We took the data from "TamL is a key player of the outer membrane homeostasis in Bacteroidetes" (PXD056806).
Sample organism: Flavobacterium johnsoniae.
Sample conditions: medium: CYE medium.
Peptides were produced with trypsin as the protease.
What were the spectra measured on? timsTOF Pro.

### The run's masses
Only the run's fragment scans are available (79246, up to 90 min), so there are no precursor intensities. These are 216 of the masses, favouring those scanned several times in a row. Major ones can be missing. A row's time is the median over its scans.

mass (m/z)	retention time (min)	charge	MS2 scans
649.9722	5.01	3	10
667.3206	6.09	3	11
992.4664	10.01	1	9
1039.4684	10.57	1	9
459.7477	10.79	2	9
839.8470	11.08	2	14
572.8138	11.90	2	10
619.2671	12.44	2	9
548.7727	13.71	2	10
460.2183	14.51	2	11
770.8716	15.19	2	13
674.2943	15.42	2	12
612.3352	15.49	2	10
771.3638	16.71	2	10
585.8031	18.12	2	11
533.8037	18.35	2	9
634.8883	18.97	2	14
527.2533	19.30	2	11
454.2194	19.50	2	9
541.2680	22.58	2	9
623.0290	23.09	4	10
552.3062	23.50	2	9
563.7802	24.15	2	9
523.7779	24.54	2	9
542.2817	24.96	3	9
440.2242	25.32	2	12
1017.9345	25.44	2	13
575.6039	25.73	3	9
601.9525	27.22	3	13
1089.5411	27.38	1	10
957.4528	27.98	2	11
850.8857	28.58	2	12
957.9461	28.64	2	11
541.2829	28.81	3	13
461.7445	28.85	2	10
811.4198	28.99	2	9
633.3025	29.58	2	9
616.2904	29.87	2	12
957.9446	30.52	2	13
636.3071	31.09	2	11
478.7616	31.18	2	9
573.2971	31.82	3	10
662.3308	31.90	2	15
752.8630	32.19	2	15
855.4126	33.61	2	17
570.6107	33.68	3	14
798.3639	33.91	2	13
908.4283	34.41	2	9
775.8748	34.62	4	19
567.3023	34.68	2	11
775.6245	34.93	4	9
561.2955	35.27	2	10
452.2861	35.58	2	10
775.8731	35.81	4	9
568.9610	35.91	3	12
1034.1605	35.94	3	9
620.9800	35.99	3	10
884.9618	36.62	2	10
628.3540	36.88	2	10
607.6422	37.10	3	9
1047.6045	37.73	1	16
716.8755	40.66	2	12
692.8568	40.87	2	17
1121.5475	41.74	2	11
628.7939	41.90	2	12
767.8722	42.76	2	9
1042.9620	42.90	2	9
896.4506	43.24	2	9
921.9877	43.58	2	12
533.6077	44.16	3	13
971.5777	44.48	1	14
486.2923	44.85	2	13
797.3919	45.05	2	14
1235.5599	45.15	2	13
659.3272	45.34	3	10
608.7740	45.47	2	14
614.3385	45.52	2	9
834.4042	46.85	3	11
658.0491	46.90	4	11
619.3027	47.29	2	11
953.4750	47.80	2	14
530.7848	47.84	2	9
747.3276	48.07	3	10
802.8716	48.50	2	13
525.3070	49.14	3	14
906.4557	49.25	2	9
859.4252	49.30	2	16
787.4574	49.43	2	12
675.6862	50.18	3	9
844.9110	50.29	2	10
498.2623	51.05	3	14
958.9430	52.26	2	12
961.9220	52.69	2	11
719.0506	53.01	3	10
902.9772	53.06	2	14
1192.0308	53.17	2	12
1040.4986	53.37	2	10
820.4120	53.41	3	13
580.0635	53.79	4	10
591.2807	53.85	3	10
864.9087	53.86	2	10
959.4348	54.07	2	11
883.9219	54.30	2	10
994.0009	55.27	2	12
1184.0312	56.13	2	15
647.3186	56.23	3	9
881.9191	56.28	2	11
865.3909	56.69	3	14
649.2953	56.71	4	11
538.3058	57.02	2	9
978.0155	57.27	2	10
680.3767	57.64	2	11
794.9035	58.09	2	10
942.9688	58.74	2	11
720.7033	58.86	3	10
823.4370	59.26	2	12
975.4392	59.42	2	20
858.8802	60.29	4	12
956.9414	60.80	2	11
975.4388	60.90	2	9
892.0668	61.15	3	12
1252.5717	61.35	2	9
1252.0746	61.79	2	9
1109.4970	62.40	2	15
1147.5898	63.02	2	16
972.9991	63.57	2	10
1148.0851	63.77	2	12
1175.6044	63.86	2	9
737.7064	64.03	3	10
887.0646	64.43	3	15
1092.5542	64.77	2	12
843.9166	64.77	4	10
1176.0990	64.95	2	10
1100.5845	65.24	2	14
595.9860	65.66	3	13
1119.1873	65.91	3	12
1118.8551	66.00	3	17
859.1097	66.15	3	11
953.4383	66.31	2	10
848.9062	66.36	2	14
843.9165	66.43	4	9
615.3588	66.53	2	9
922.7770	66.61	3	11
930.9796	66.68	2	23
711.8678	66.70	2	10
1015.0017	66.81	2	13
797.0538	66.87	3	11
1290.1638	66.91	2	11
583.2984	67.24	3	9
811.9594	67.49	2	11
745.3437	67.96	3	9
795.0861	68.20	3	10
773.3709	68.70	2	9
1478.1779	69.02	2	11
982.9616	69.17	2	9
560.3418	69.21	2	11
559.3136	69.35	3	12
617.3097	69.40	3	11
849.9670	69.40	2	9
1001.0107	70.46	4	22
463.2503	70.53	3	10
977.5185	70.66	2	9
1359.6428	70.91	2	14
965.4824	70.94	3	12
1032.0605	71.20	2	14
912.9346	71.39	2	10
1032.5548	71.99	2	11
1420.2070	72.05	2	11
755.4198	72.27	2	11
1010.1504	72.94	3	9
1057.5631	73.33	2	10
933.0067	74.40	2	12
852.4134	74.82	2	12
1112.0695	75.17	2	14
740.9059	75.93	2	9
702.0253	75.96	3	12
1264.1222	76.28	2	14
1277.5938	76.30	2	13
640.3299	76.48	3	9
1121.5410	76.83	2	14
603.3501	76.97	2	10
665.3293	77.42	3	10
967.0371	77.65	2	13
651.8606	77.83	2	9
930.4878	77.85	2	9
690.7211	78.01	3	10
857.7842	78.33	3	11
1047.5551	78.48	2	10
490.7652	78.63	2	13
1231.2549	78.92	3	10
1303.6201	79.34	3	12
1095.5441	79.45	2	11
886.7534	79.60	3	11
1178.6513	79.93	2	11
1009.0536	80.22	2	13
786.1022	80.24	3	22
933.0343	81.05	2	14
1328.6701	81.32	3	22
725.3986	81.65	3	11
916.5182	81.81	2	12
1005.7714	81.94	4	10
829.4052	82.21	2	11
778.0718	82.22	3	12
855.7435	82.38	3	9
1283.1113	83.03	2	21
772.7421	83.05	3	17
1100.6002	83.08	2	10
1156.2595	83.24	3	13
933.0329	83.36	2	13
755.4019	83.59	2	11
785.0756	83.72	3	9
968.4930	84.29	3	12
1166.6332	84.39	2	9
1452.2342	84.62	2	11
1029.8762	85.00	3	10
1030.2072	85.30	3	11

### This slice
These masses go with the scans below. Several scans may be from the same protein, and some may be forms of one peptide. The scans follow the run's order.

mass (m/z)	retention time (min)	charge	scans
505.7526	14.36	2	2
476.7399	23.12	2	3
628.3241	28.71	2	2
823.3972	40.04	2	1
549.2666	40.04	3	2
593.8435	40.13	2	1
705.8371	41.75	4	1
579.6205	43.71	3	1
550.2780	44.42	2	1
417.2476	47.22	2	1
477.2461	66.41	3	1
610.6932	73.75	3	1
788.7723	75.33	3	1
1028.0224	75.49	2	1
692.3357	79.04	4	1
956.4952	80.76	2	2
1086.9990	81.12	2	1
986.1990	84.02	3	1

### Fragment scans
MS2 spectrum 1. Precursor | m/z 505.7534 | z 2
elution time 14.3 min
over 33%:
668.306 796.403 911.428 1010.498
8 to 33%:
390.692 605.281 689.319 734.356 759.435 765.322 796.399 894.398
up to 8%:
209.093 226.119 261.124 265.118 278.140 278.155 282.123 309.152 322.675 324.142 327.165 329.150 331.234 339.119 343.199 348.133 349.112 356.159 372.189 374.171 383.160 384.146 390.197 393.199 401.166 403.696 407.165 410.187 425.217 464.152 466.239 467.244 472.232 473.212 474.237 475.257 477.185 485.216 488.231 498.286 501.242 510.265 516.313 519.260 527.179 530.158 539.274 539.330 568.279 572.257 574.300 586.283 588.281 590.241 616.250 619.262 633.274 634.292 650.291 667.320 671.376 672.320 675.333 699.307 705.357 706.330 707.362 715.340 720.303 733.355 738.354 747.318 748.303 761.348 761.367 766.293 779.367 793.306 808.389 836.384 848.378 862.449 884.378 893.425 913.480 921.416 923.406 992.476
Rank 1: VDKENFMK [confident, 99%]
From: SusC-like TonB-dependent receptor (Fjoh_3127, A5FF77)
Assignments: y2-NH3 = 261.124, y2 = 278.155, b3 = 343.199, internal KEN = 372.189, y6-NH3²⁺ = 390.197, y3 = 425.217, b4 = 472.232, internal KENF = 519.260, y4 = 539.274, b5-H2O = 568.279, b5 = 586.283, y5-H2O = 650.291, y5 = 668.306, a6 = 705.357, b6-H2O = 715.340, b6 = 733.355, y6-NH3 = 779.367, y6 = 796.403, y7-H2O = 893.425, y7-NH3 = 894.398, y7 = 911.428, p = 1010.498

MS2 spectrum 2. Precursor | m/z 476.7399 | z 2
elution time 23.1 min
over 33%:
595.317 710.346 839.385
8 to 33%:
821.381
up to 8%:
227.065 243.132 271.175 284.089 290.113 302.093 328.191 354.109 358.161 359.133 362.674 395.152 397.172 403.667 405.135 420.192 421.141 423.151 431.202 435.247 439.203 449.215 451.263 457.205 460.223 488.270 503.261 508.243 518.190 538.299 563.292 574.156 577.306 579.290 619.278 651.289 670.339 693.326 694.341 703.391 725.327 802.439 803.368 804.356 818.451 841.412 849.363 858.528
Rank 1: IEDGSYLR [confident, 99%]
From: SusC-like TonB-dependent receptor (Fjoh_3127, A5FF77)
Assignments: b2 = 243.132, y2-NH3 = 271.175, b3 = 358.161, b4-H2O = 397.172, y7²⁺ = 420.192, internal DGSY = 423.151, y3 = 451.263, y4 = 538.299, y5-H2O = 577.306, y5 = 595.317, y6-NH3 = 693.326, y6 = 710.346, y7-H2O = 821.381, y7 = 839.385

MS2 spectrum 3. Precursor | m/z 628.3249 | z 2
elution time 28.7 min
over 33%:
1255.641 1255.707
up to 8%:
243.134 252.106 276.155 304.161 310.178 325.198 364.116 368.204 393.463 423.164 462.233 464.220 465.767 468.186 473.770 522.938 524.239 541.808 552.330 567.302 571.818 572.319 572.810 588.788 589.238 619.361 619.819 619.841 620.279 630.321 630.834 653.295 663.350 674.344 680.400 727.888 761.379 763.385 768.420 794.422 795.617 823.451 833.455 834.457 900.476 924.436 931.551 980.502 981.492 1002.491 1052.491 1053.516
Rank 1: RPNPELSWEK [fairly confident, 90%]
From: SusC-like TonB-dependent receptor (Fjoh_2008, A5FIC5)
Assignments: y2 = 276.155, b3 = 368.204, y3 = 462.233, p-NH3²⁺ = 619.819, b7 = 794.422, b8 = 980.502, y8 = 1002.491, p = 1255.641

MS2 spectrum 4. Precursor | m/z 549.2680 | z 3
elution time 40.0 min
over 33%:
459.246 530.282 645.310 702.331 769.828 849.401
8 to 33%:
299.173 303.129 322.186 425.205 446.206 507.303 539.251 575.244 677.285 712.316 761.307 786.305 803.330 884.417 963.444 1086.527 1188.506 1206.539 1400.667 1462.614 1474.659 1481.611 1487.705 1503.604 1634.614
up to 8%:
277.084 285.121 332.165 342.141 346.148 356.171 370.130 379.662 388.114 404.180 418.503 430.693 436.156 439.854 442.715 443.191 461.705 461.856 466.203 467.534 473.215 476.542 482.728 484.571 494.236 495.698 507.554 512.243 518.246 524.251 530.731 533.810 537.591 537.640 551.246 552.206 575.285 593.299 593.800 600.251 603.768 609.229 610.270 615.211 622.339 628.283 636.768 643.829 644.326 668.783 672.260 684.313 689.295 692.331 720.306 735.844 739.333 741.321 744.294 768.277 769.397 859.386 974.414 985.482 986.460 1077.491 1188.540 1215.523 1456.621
Rank 1: GTSNTVTTDFDGKFR [confident, 99%]
From: SusC-like TonB-dependent receptor (Fjoh_3127, A5FF77)
Assignments: y2 = 322.186, b4-H2O = 342.141, y7²⁺ = 442.715, b5-H2O = 443.191, y4 = 507.303, y10²⁺ = 593.299, y10²⁺ isotope = 593.800, y5 = 622.339, y11²⁺ = 643.829, y11²⁺ isotope = 644.326, y12-NH3²⁺ = 692.331, y13-NH3²⁺ = 735.844, y6 = 769.397, b9-H2O = 859.386, y7 = 884.417, y8 = 985.482, y9 = 1086.527, y12 = 1400.667, y13 = 1487.705

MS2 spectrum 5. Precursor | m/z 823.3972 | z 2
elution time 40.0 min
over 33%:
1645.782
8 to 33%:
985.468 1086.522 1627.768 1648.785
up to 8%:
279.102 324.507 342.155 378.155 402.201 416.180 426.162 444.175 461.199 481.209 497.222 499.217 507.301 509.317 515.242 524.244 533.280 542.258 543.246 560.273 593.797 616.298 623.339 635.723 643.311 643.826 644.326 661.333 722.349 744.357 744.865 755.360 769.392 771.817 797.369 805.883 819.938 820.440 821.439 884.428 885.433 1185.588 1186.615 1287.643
The same neutral mass as scan 4, at another charge and at about the same time. Recurring here: scan 4's y4, y6, y7, y8, y9 and y11²⁺.
Rank 1: GTSNTVTTDFDGKFR [confident, 99%]
From: SusC-like TonB-dependent receptor (Fjoh_3127, A5FF77)
Assignments: internal SNTV = 402.201, b5-NH3 = 444.175, b5 = 461.199, y4 = 507.301, b6-H2O = 542.258, b6-NH3 = 543.246, b6 = 560.273, b7-H2O = 643.311, y11²⁺ = 643.826, y13²⁺ = 744.357, y6 = 769.392, y7 = 884.428, y8 = 985.468, y9 = 1086.522, y10 = 1185.588, p = 1645.782

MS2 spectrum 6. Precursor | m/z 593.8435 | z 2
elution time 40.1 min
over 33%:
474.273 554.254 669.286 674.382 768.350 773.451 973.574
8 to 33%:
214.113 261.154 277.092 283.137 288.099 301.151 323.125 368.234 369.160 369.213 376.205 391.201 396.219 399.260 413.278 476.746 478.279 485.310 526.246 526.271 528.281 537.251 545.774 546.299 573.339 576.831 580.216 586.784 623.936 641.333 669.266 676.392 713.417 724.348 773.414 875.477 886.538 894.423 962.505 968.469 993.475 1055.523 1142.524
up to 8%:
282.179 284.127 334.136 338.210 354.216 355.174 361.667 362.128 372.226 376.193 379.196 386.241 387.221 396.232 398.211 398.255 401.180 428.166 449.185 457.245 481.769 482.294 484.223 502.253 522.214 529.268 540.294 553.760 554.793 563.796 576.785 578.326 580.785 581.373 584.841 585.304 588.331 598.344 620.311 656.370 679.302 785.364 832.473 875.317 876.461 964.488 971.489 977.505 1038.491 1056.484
Rank 1: VNSLVTVVNNK [confident, 99%]
From: SusC-like TonB-dependent receptor (Fjoh_2008, A5FIC5)
Assignments: y2 = 261.154, b3-H2O = 283.137, b3-NH3 = 284.127, b3 = 301.151, b4-H2O = 396.219, internal VTVV = 399.260, internal LVTV = 413.278, y4-NH3 = 457.245, y4 = 474.273, y9-H2O²⁺ = 478.279, y5 = 573.339, p-H2O²⁺ = 584.841, y6-H2O = 656.370, y6 = 674.382, b7 = 713.417, y7 = 773.451, y8 = 886.538, y9 = 973.574
Further peaks fit a co-eluting peptide: MSSIVDYTDR [z=2] - y4 = 554.254, y5 = 669.286, y6 = 768.350, y8 = 968.469

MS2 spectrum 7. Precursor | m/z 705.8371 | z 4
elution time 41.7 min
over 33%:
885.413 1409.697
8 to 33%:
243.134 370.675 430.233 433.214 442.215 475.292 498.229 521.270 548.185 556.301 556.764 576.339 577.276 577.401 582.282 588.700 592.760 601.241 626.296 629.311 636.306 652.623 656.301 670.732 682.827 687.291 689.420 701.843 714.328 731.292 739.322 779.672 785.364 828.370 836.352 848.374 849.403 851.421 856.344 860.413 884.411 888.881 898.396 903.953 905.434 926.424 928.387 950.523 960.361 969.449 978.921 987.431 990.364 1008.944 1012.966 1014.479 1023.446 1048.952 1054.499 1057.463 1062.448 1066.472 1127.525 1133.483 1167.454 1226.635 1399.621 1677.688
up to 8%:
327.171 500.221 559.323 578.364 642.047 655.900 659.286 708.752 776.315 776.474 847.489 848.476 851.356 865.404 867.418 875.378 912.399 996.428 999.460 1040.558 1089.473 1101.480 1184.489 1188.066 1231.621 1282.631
Rank 1: AVSSSHNISMSGGGEHGNYTASITSIQK [fairly confident, 90%]
From: SusC-like TonB-dependent receptor (Fjoh_3127, A5FF77)
Assignments: b4-H2O = 327.171, internal TSIQ = 430.233, b9-H2O²⁺ = 433.214, b9²⁺ = 442.215, y4 = 475.292, y10²⁺ = 556.301, y5 = 576.339, y6 = 689.420, y13-NH3²⁺ = 701.843, y8 = 847.489, b26³⁺ = 849.403, y17-H2O²⁺ = 851.421, y17²⁺ = 860.413, b9-H2O = 865.404, y18²⁺ = 903.953, b19-NH3²⁺ = 928.387, y19²⁺ = 969.449, b20-NH3²⁺ = 978.921, b20²⁺ = 987.431, y20²⁺ = 1012.966, b10 = 1014.479, b22-H2O²⁺ = 1057.463, b22²⁺ = 1066.472, b11 = 1101.480

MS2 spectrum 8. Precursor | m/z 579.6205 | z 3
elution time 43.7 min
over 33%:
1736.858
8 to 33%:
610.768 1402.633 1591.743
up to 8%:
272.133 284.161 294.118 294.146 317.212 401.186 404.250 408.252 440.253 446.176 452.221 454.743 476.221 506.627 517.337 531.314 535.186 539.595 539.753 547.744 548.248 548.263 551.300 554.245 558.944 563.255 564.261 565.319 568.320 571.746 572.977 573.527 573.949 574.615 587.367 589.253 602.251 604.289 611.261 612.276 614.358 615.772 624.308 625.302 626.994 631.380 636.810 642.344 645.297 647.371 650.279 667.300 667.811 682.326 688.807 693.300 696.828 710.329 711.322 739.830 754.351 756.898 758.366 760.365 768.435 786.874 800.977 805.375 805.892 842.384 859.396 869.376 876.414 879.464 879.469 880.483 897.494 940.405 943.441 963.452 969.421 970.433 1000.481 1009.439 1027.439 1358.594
Rank 1: RDQYFMQHNLSLGK [leaning, 70%]; RDQYFMQHNISLGK [doubtful, 25%]
From: SusC-like TonB-dependent receptor (Fjoh_2008, A5FIC5)
Assignments, assuming the first: b2 = 272.133, y4 = 404.250, internal HNLS = 452.221, y5 = 517.337, b4 = 563.255, p-NH3³⁺ = 573.949, b9-NH3²⁺ = 602.251, b9²⁺ = 610.768, y6-NH3 = 614.358, y6 = 631.380, b10²⁺ = 667.300, a5 = 682.326, b5-NH3 = 693.300, b5 = 710.329, b12-H2O²⁺ = 758.366, y7 = 768.435, b13-H2O²⁺ = 786.874, y8-NH3 = 879.469, b7 = 969.421, b7 isotope = 970.433, b11-H2O = 1402.633, p = 1736.858
Further peaks fit a co-eluting peptide: MSADMESIM[+15.9949]K [z=2] - y2 = 294.146, y6 = 754.351, y7 = 869.376, y8 = 940.405, y9 = 1027.439

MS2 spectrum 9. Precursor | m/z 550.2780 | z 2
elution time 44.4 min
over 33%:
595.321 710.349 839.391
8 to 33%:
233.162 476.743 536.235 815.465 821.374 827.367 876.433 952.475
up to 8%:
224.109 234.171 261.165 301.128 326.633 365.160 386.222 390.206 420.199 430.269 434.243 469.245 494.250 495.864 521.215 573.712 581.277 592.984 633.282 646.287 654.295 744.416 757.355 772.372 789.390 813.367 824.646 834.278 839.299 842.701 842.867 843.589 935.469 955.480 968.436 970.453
Against scan 2, this peptide measures about 147.08 Da heavier. Shared peaks include that scan's y5, y6, y7 and y7²⁺. Moved by the same mass: that scan's b2 to 390.206 (b3 here).
Rank 1: FIEDGSYLR [confident, 98%]
From: SusC-like TonB-dependent receptor (Fjoh_3127, A5FF77)
Assignments: a2 = 233.162, b3 = 390.206, y7²⁺ = 420.199, y3-NH3 = 434.243, y8²⁺ = 476.743, y5 = 595.321, y6 = 710.349, y7-H2O = 821.374, y7 = 839.391, y8 = 952.475

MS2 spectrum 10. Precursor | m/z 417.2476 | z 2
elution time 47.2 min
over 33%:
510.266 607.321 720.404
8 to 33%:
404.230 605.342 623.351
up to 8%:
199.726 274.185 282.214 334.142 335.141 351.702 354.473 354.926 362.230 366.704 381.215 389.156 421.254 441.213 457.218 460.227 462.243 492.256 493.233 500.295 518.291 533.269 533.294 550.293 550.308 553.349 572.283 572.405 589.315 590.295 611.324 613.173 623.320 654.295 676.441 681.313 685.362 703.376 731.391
Rank 1: LIGEFVR [confident, 99%]
From: SusC-like TonB-dependent receptor (Fjoh_3127, A5FF77)
Assignments: y2 = 274.185, y6-H2O²⁺ = 351.702, y3-NH3 = 404.230, y3 = 421.254, y4-NH3 = 533.269, y4 = 550.293, y5-H2O = 589.315, y5-NH3 = 590.295, y5 = 607.321, y6-NH3 = 703.376, y6 = 720.404

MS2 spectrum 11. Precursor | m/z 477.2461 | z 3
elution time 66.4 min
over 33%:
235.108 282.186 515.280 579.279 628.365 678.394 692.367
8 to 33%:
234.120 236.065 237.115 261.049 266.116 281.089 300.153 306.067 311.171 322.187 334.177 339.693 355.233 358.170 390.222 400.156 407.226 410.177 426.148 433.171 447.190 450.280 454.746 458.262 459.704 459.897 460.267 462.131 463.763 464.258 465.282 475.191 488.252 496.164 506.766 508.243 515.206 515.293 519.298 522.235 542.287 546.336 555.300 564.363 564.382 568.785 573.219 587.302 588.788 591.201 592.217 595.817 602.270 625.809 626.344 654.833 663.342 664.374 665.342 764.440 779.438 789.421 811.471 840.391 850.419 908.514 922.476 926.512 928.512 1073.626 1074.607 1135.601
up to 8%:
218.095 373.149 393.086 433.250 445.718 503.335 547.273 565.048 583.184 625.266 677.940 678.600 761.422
Rank 1: NQNFFTDLKFR [confident, 99%]
From: SusC-like TonB-dependent receptor (Fjoh_3127, A5FF77)
Assignments: y4²⁺ = 282.186, y2 = 322.187, y6²⁺ = 390.222, y3-NH3 = 433.250, y3 = 450.280, y7-H2O²⁺ = 454.746, y7²⁺ = 463.763, y4-NH3 = 546.336, y5 = 678.394, y6-H2O = 761.422, y6 = 779.438, y7-H2O = 908.514, y7 = 926.512

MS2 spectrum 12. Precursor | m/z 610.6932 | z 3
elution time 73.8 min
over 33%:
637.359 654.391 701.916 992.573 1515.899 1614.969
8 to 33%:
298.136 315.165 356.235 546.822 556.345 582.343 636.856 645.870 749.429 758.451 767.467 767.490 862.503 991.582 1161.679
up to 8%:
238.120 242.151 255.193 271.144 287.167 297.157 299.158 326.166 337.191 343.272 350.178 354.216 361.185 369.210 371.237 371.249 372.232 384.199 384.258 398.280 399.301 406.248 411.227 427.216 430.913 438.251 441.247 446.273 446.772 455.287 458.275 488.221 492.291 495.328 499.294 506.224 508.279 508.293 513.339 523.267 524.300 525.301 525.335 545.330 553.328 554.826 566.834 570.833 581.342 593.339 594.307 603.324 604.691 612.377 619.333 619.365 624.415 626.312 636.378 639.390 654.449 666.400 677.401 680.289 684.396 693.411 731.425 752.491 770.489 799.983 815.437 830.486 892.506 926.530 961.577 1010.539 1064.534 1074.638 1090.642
Rank 1: NTVLLQAVSHLPVSPVR [confident, 99%]
From: SusC-like TonB-dependent receptor (Fjoh_3127, A5FF77)
Assignments: internal LQ = 242.151, a3 = 287.167, b3-H2O = 297.157, b3-NH3 = 298.136, b3 = 315.165, y3-NH3 = 354.216, y3 = 371.237, b4-NH3 = 411.227, y4-NH3 = 441.247, y4 = 458.275, b5-NH3 = 524.300, y11²⁺ = 581.342, p-H2O³⁺ = 604.691, y6-H2O = 636.378, y12-NH3²⁺ = 636.856, b12²⁺ = 637.359, y6 = 654.391, y13-NH3²⁺ = 693.411, y13²⁺ = 701.916, y14²⁺ = 758.451, y7 = 767.467, b9 = 926.530, y9 = 991.582, y10 = 1090.642, y11 = 1161.679, y14 = 1515.899, y15 = 1614.969

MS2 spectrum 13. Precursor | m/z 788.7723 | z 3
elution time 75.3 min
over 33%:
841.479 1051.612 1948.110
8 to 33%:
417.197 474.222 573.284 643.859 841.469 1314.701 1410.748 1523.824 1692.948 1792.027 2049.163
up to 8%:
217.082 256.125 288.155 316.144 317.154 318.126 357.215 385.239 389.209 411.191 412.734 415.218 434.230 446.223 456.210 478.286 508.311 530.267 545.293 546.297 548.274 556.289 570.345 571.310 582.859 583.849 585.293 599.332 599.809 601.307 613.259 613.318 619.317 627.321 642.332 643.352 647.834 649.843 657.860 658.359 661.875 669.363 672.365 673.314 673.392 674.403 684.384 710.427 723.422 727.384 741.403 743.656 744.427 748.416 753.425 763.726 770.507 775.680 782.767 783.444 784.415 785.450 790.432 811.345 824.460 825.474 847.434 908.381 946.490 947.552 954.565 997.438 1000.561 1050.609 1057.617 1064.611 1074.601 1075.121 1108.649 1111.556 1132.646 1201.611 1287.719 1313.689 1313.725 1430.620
Rank 1: TDVTGVVLDDKGIPLPAANVLEK [confident, 99%]
From: SusC-like TonB-dependent receptor (Fjoh_3127, A5FF77)
Assignments: b2 = 217.082, a3 = 288.155, internal VTGV = 357.215, y8-NH3²⁺ = 412.734, b4 = 417.197, a5 = 446.223, b5-H2O = 456.210, b5 = 474.222, a6 = 545.293, b6 = 573.284, y11²⁺ = 582.859, b7 = 672.365, y6 = 673.392, y7 = 744.427, b15-H2O²⁺ = 753.425, p-H2O³⁺ = 782.767, b8 = 785.450, y15²⁺ = 790.432, y8-NH3 = 824.460, y8 = 841.479, y9 = 954.565, y10 = 1051.612, y21²⁺ = 1074.601, b13 = 1313.689, b13 isotope = 1314.701, b14 = 1410.748, b15 = 1523.824, y16 = 1692.948, y17 = 1792.027, y19 = 1948.110, y20 = 2049.163

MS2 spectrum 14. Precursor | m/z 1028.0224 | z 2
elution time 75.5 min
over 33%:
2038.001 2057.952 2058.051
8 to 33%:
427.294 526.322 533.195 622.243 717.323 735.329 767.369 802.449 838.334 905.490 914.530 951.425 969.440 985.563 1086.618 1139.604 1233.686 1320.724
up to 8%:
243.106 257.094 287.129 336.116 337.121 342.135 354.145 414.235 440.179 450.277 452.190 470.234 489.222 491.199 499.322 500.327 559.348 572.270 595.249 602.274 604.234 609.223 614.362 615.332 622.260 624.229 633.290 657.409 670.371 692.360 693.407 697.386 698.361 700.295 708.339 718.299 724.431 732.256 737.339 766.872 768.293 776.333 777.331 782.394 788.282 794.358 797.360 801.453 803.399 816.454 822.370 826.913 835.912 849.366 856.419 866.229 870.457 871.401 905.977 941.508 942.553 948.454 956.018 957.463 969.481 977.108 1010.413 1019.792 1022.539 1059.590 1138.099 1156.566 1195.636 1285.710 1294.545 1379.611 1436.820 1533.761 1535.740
Rank 1: GYDSQALSFTAINQADLLK [confident, 99%]
From: SusC-like TonB-dependent receptor (Fjoh_2008, A5FIC5)
Assignments: b3 = 336.116, b5-H2O = 533.195, y5 = 559.348, b6-H2O = 604.234, b6 = 622.243, y6-NH3 = 670.371, b7-H2O = 717.323, b7-NH3 = 718.299, b7 = 735.329, y7 = 801.453, b8 = 822.370, y8 = 914.530, b9-H2O = 951.425, b9 = 969.440, y9 = 985.563, y10 = 1086.618, y11 = 1233.686, y12 = 1320.724

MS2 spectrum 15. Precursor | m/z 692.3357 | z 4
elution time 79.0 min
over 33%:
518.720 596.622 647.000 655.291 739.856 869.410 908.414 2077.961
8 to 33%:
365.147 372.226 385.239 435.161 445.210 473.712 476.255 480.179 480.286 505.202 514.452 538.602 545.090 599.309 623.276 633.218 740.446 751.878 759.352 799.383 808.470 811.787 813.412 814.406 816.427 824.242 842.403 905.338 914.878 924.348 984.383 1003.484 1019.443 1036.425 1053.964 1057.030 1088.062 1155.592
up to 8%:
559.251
Rank 1: NSYDNTNNIVESFLNWDKTLGGHK [fairly confident, 90%]
From: SusC-like TonB-dependent receptor (Fjoh_3127, A5FF77)
Assignments: b3 = 365.147, b4 = 480.179, y7 = 740.446, y13²⁺ = 751.878, y14²⁺ = 816.427, b8-H2O = 905.338, b9 = 1036.425, y10 = 1155.592

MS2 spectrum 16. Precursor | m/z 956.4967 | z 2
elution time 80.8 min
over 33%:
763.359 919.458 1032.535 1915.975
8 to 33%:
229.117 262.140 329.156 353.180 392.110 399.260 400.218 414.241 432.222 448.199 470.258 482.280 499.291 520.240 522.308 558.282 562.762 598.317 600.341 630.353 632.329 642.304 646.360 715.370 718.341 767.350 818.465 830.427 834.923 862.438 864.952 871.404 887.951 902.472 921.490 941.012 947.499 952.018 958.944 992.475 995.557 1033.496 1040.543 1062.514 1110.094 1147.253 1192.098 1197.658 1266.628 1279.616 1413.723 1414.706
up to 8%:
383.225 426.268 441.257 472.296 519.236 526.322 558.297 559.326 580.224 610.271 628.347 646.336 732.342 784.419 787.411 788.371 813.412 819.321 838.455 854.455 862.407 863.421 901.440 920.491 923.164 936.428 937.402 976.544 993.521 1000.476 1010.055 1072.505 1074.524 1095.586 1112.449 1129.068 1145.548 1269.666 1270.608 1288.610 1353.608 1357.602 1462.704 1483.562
Rank 1: NATLVFSFIGFEDQPVK [fairly confident, 90%]
From: SusC-like TonB-dependent receptor (Fjoh_3127, A5FF77)
Assignments: b4 = 400.218, b5 = 499.291, b6-H2O = 628.347, b6 = 646.360, y6 = 715.370, y7 = 862.438, b8-NH3 = 863.421, y8-H2O = 901.440, y8 = 919.458, p-H2O²⁺ = 947.499, b9 = 993.521, y9 = 1032.535, b11 = 1197.658, y11 = 1266.628, y12 = 1413.723

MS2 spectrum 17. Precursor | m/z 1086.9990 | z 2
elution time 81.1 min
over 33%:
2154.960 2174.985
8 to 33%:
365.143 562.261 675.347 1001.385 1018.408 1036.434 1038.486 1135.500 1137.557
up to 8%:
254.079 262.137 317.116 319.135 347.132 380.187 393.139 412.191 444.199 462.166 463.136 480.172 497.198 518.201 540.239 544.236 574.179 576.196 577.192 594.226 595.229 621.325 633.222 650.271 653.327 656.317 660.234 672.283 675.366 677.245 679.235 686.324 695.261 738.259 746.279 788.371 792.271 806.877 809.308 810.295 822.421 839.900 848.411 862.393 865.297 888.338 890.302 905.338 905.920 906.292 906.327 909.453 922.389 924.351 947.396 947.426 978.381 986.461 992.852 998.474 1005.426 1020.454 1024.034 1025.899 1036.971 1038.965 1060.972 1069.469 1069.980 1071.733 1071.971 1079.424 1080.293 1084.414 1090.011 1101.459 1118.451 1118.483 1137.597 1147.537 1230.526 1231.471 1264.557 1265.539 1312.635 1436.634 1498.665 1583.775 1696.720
Against scan 15, the neutral mass is about 593.33 Da lighter. Shared peaks include scan 15's b3, b4 and b9. Shifted by that mass: that scan's y10 to 562.261 (y4 here).
Rank 1: NSYDNTNNIVESFLNWDK [confident, 99%]
From: SusC-like TonB-dependent receptor (Fjoh_3127, A5FF77)
Assignments: y2 = 262.137, b3-H2O = 347.132, b3 = 365.143, internal YDN = 393.139, b4-H2O = 462.166, b4 = 480.172, y4 = 562.261, b5-H2O = 576.196, b5-NH3 = 577.192, b5 = 594.226, y5 = 675.347, b6-H2O = 677.245, b6 = 695.261, b7-NH3 = 792.271, b7 = 809.308, y6 = 822.421, b8-H2O = 905.338, b8-NH3 = 906.327, y7 = 909.453, y16²⁺ = 986.461, b9-H2O = 1018.408, b9 = 1036.434, y8 = 1038.486, b10-NH3 = 1118.483, b10 = 1135.500, y9 = 1137.557, b11 = 1264.557, b13 = 1498.665

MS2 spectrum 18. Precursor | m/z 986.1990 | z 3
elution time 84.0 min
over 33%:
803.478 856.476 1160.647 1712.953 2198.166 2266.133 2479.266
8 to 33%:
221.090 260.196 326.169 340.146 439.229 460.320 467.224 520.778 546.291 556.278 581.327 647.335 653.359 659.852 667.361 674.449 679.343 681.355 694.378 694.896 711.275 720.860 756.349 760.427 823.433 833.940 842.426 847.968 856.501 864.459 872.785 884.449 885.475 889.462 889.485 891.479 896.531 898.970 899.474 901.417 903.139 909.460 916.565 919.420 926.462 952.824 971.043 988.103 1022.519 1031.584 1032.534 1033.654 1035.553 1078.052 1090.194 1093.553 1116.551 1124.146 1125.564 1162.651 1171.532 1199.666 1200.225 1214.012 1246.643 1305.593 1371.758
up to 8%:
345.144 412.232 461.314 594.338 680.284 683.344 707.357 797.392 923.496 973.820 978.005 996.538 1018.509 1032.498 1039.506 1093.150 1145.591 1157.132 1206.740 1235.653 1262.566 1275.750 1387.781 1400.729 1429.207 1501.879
Rank 1: LTPYATIEENLPNLNLEDIETITVLK [confident, 99%]
From: SusC-like TonB-dependent receptor (Fjoh_2008, A5FIC5)
Assignments: y2 = 260.196, internal NLPN = 439.229, y4 = 460.320, b5 = 546.291, b6 = 647.335, y6 = 674.449, internal PNLNLE = 681.355, y12²⁺ = 694.378, b7 = 760.427, y7 = 803.478, y15-NH3²⁺ = 847.968, y15²⁺ = 856.476, b8 = 889.462, y8 = 916.565, b9 = 1018.509, y9 = 1031.584, y10 = 1160.647, y12 = 1387.781, b20-NH3 = 2266.133, b22-H2O = 2479.266

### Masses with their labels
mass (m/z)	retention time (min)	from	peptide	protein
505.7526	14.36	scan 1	VDKENFMK	SusC-like TonB-dependent receptor (A5FF77)
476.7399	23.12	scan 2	IEDGSYLR	SusC-like TonB-dependent receptor (A5FF77)
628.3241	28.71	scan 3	RPNPELSWEK	SusC-like TonB-dependent receptor (A5FIC5)
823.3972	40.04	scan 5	GTSNTVTTDFDGKFR	SusC-like TonB-dependent receptor (A5FF77)
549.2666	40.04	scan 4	GTSNTVTTDFDGKFR	SusC-like TonB-dependent receptor (A5FF77)
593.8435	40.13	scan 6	VNSLVTVVNNK	SusC-like TonB-dependent receptor (A5FIC5)
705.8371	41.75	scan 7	AVSSSHNISMSGGGEHGNYTASITSIQK	SusC-like TonB-dependent receptor (A5FF77)
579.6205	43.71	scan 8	RDQYFMQHNLSLGK (I or L uncertain)	SusC-like TonB-dependent receptor (A5FIC5)
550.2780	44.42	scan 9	FIEDGSYLR	SusC-like TonB-dependent receptor (A5FF77)
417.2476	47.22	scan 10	LIGEFVR	SusC-like TonB-dependent receptor (A5FF77)
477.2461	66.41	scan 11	NQNFFTDLKFR	SusC-like TonB-dependent receptor (A5FF77)
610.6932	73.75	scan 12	NTVLLQAVSHLPVSPVR	SusC-like TonB-dependent receptor (A5FF77)
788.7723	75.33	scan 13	TDVTGVVLDDKGIPLPAANVLEK	SusC-like TonB-dependent receptor (A5FF77)
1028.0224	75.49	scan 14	GYDSQALSFTAINQADLLK	SusC-like TonB-dependent receptor (A5FIC5)
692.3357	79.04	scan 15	NSYDNTNNIVESFLNWDKTLGGHK	SusC-like TonB-dependent receptor (A5FF77)
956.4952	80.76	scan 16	NATLVFSFIGFEDQPVK	SusC-like TonB-dependent receptor (A5FF77)
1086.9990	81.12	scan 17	NSYDNTNNIVESFLNWDK	SusC-like TonB-dependent receptor (A5FF77)
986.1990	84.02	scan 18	LTPYATIEENLPNLNLEDIETITVLK	SusC-like TonB-dependent receptor (A5FIC5)

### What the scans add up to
- Scans 1, 2, 4, 5, 7, 9, 10, 11, 12, 13, 15, 16 and 17: 12 peptides of SusC-like TonB-dependent receptor (Fjoh_3127, A5FF77). These scans cover residues 24-61, 68-84, 292-319, 366-382, 485-508, 569-575, 616-634 and 924-932 of its 1003 residues.
- Scans 3, 6, 8, 14 and 18: 5 peptides of SusC-like TonB-dependent receptor (Fjoh_2008, A5FIC5). These scans cover residues 295-320, 452-465, 643-653, 714-732 and 860-869 of its 1198 residues.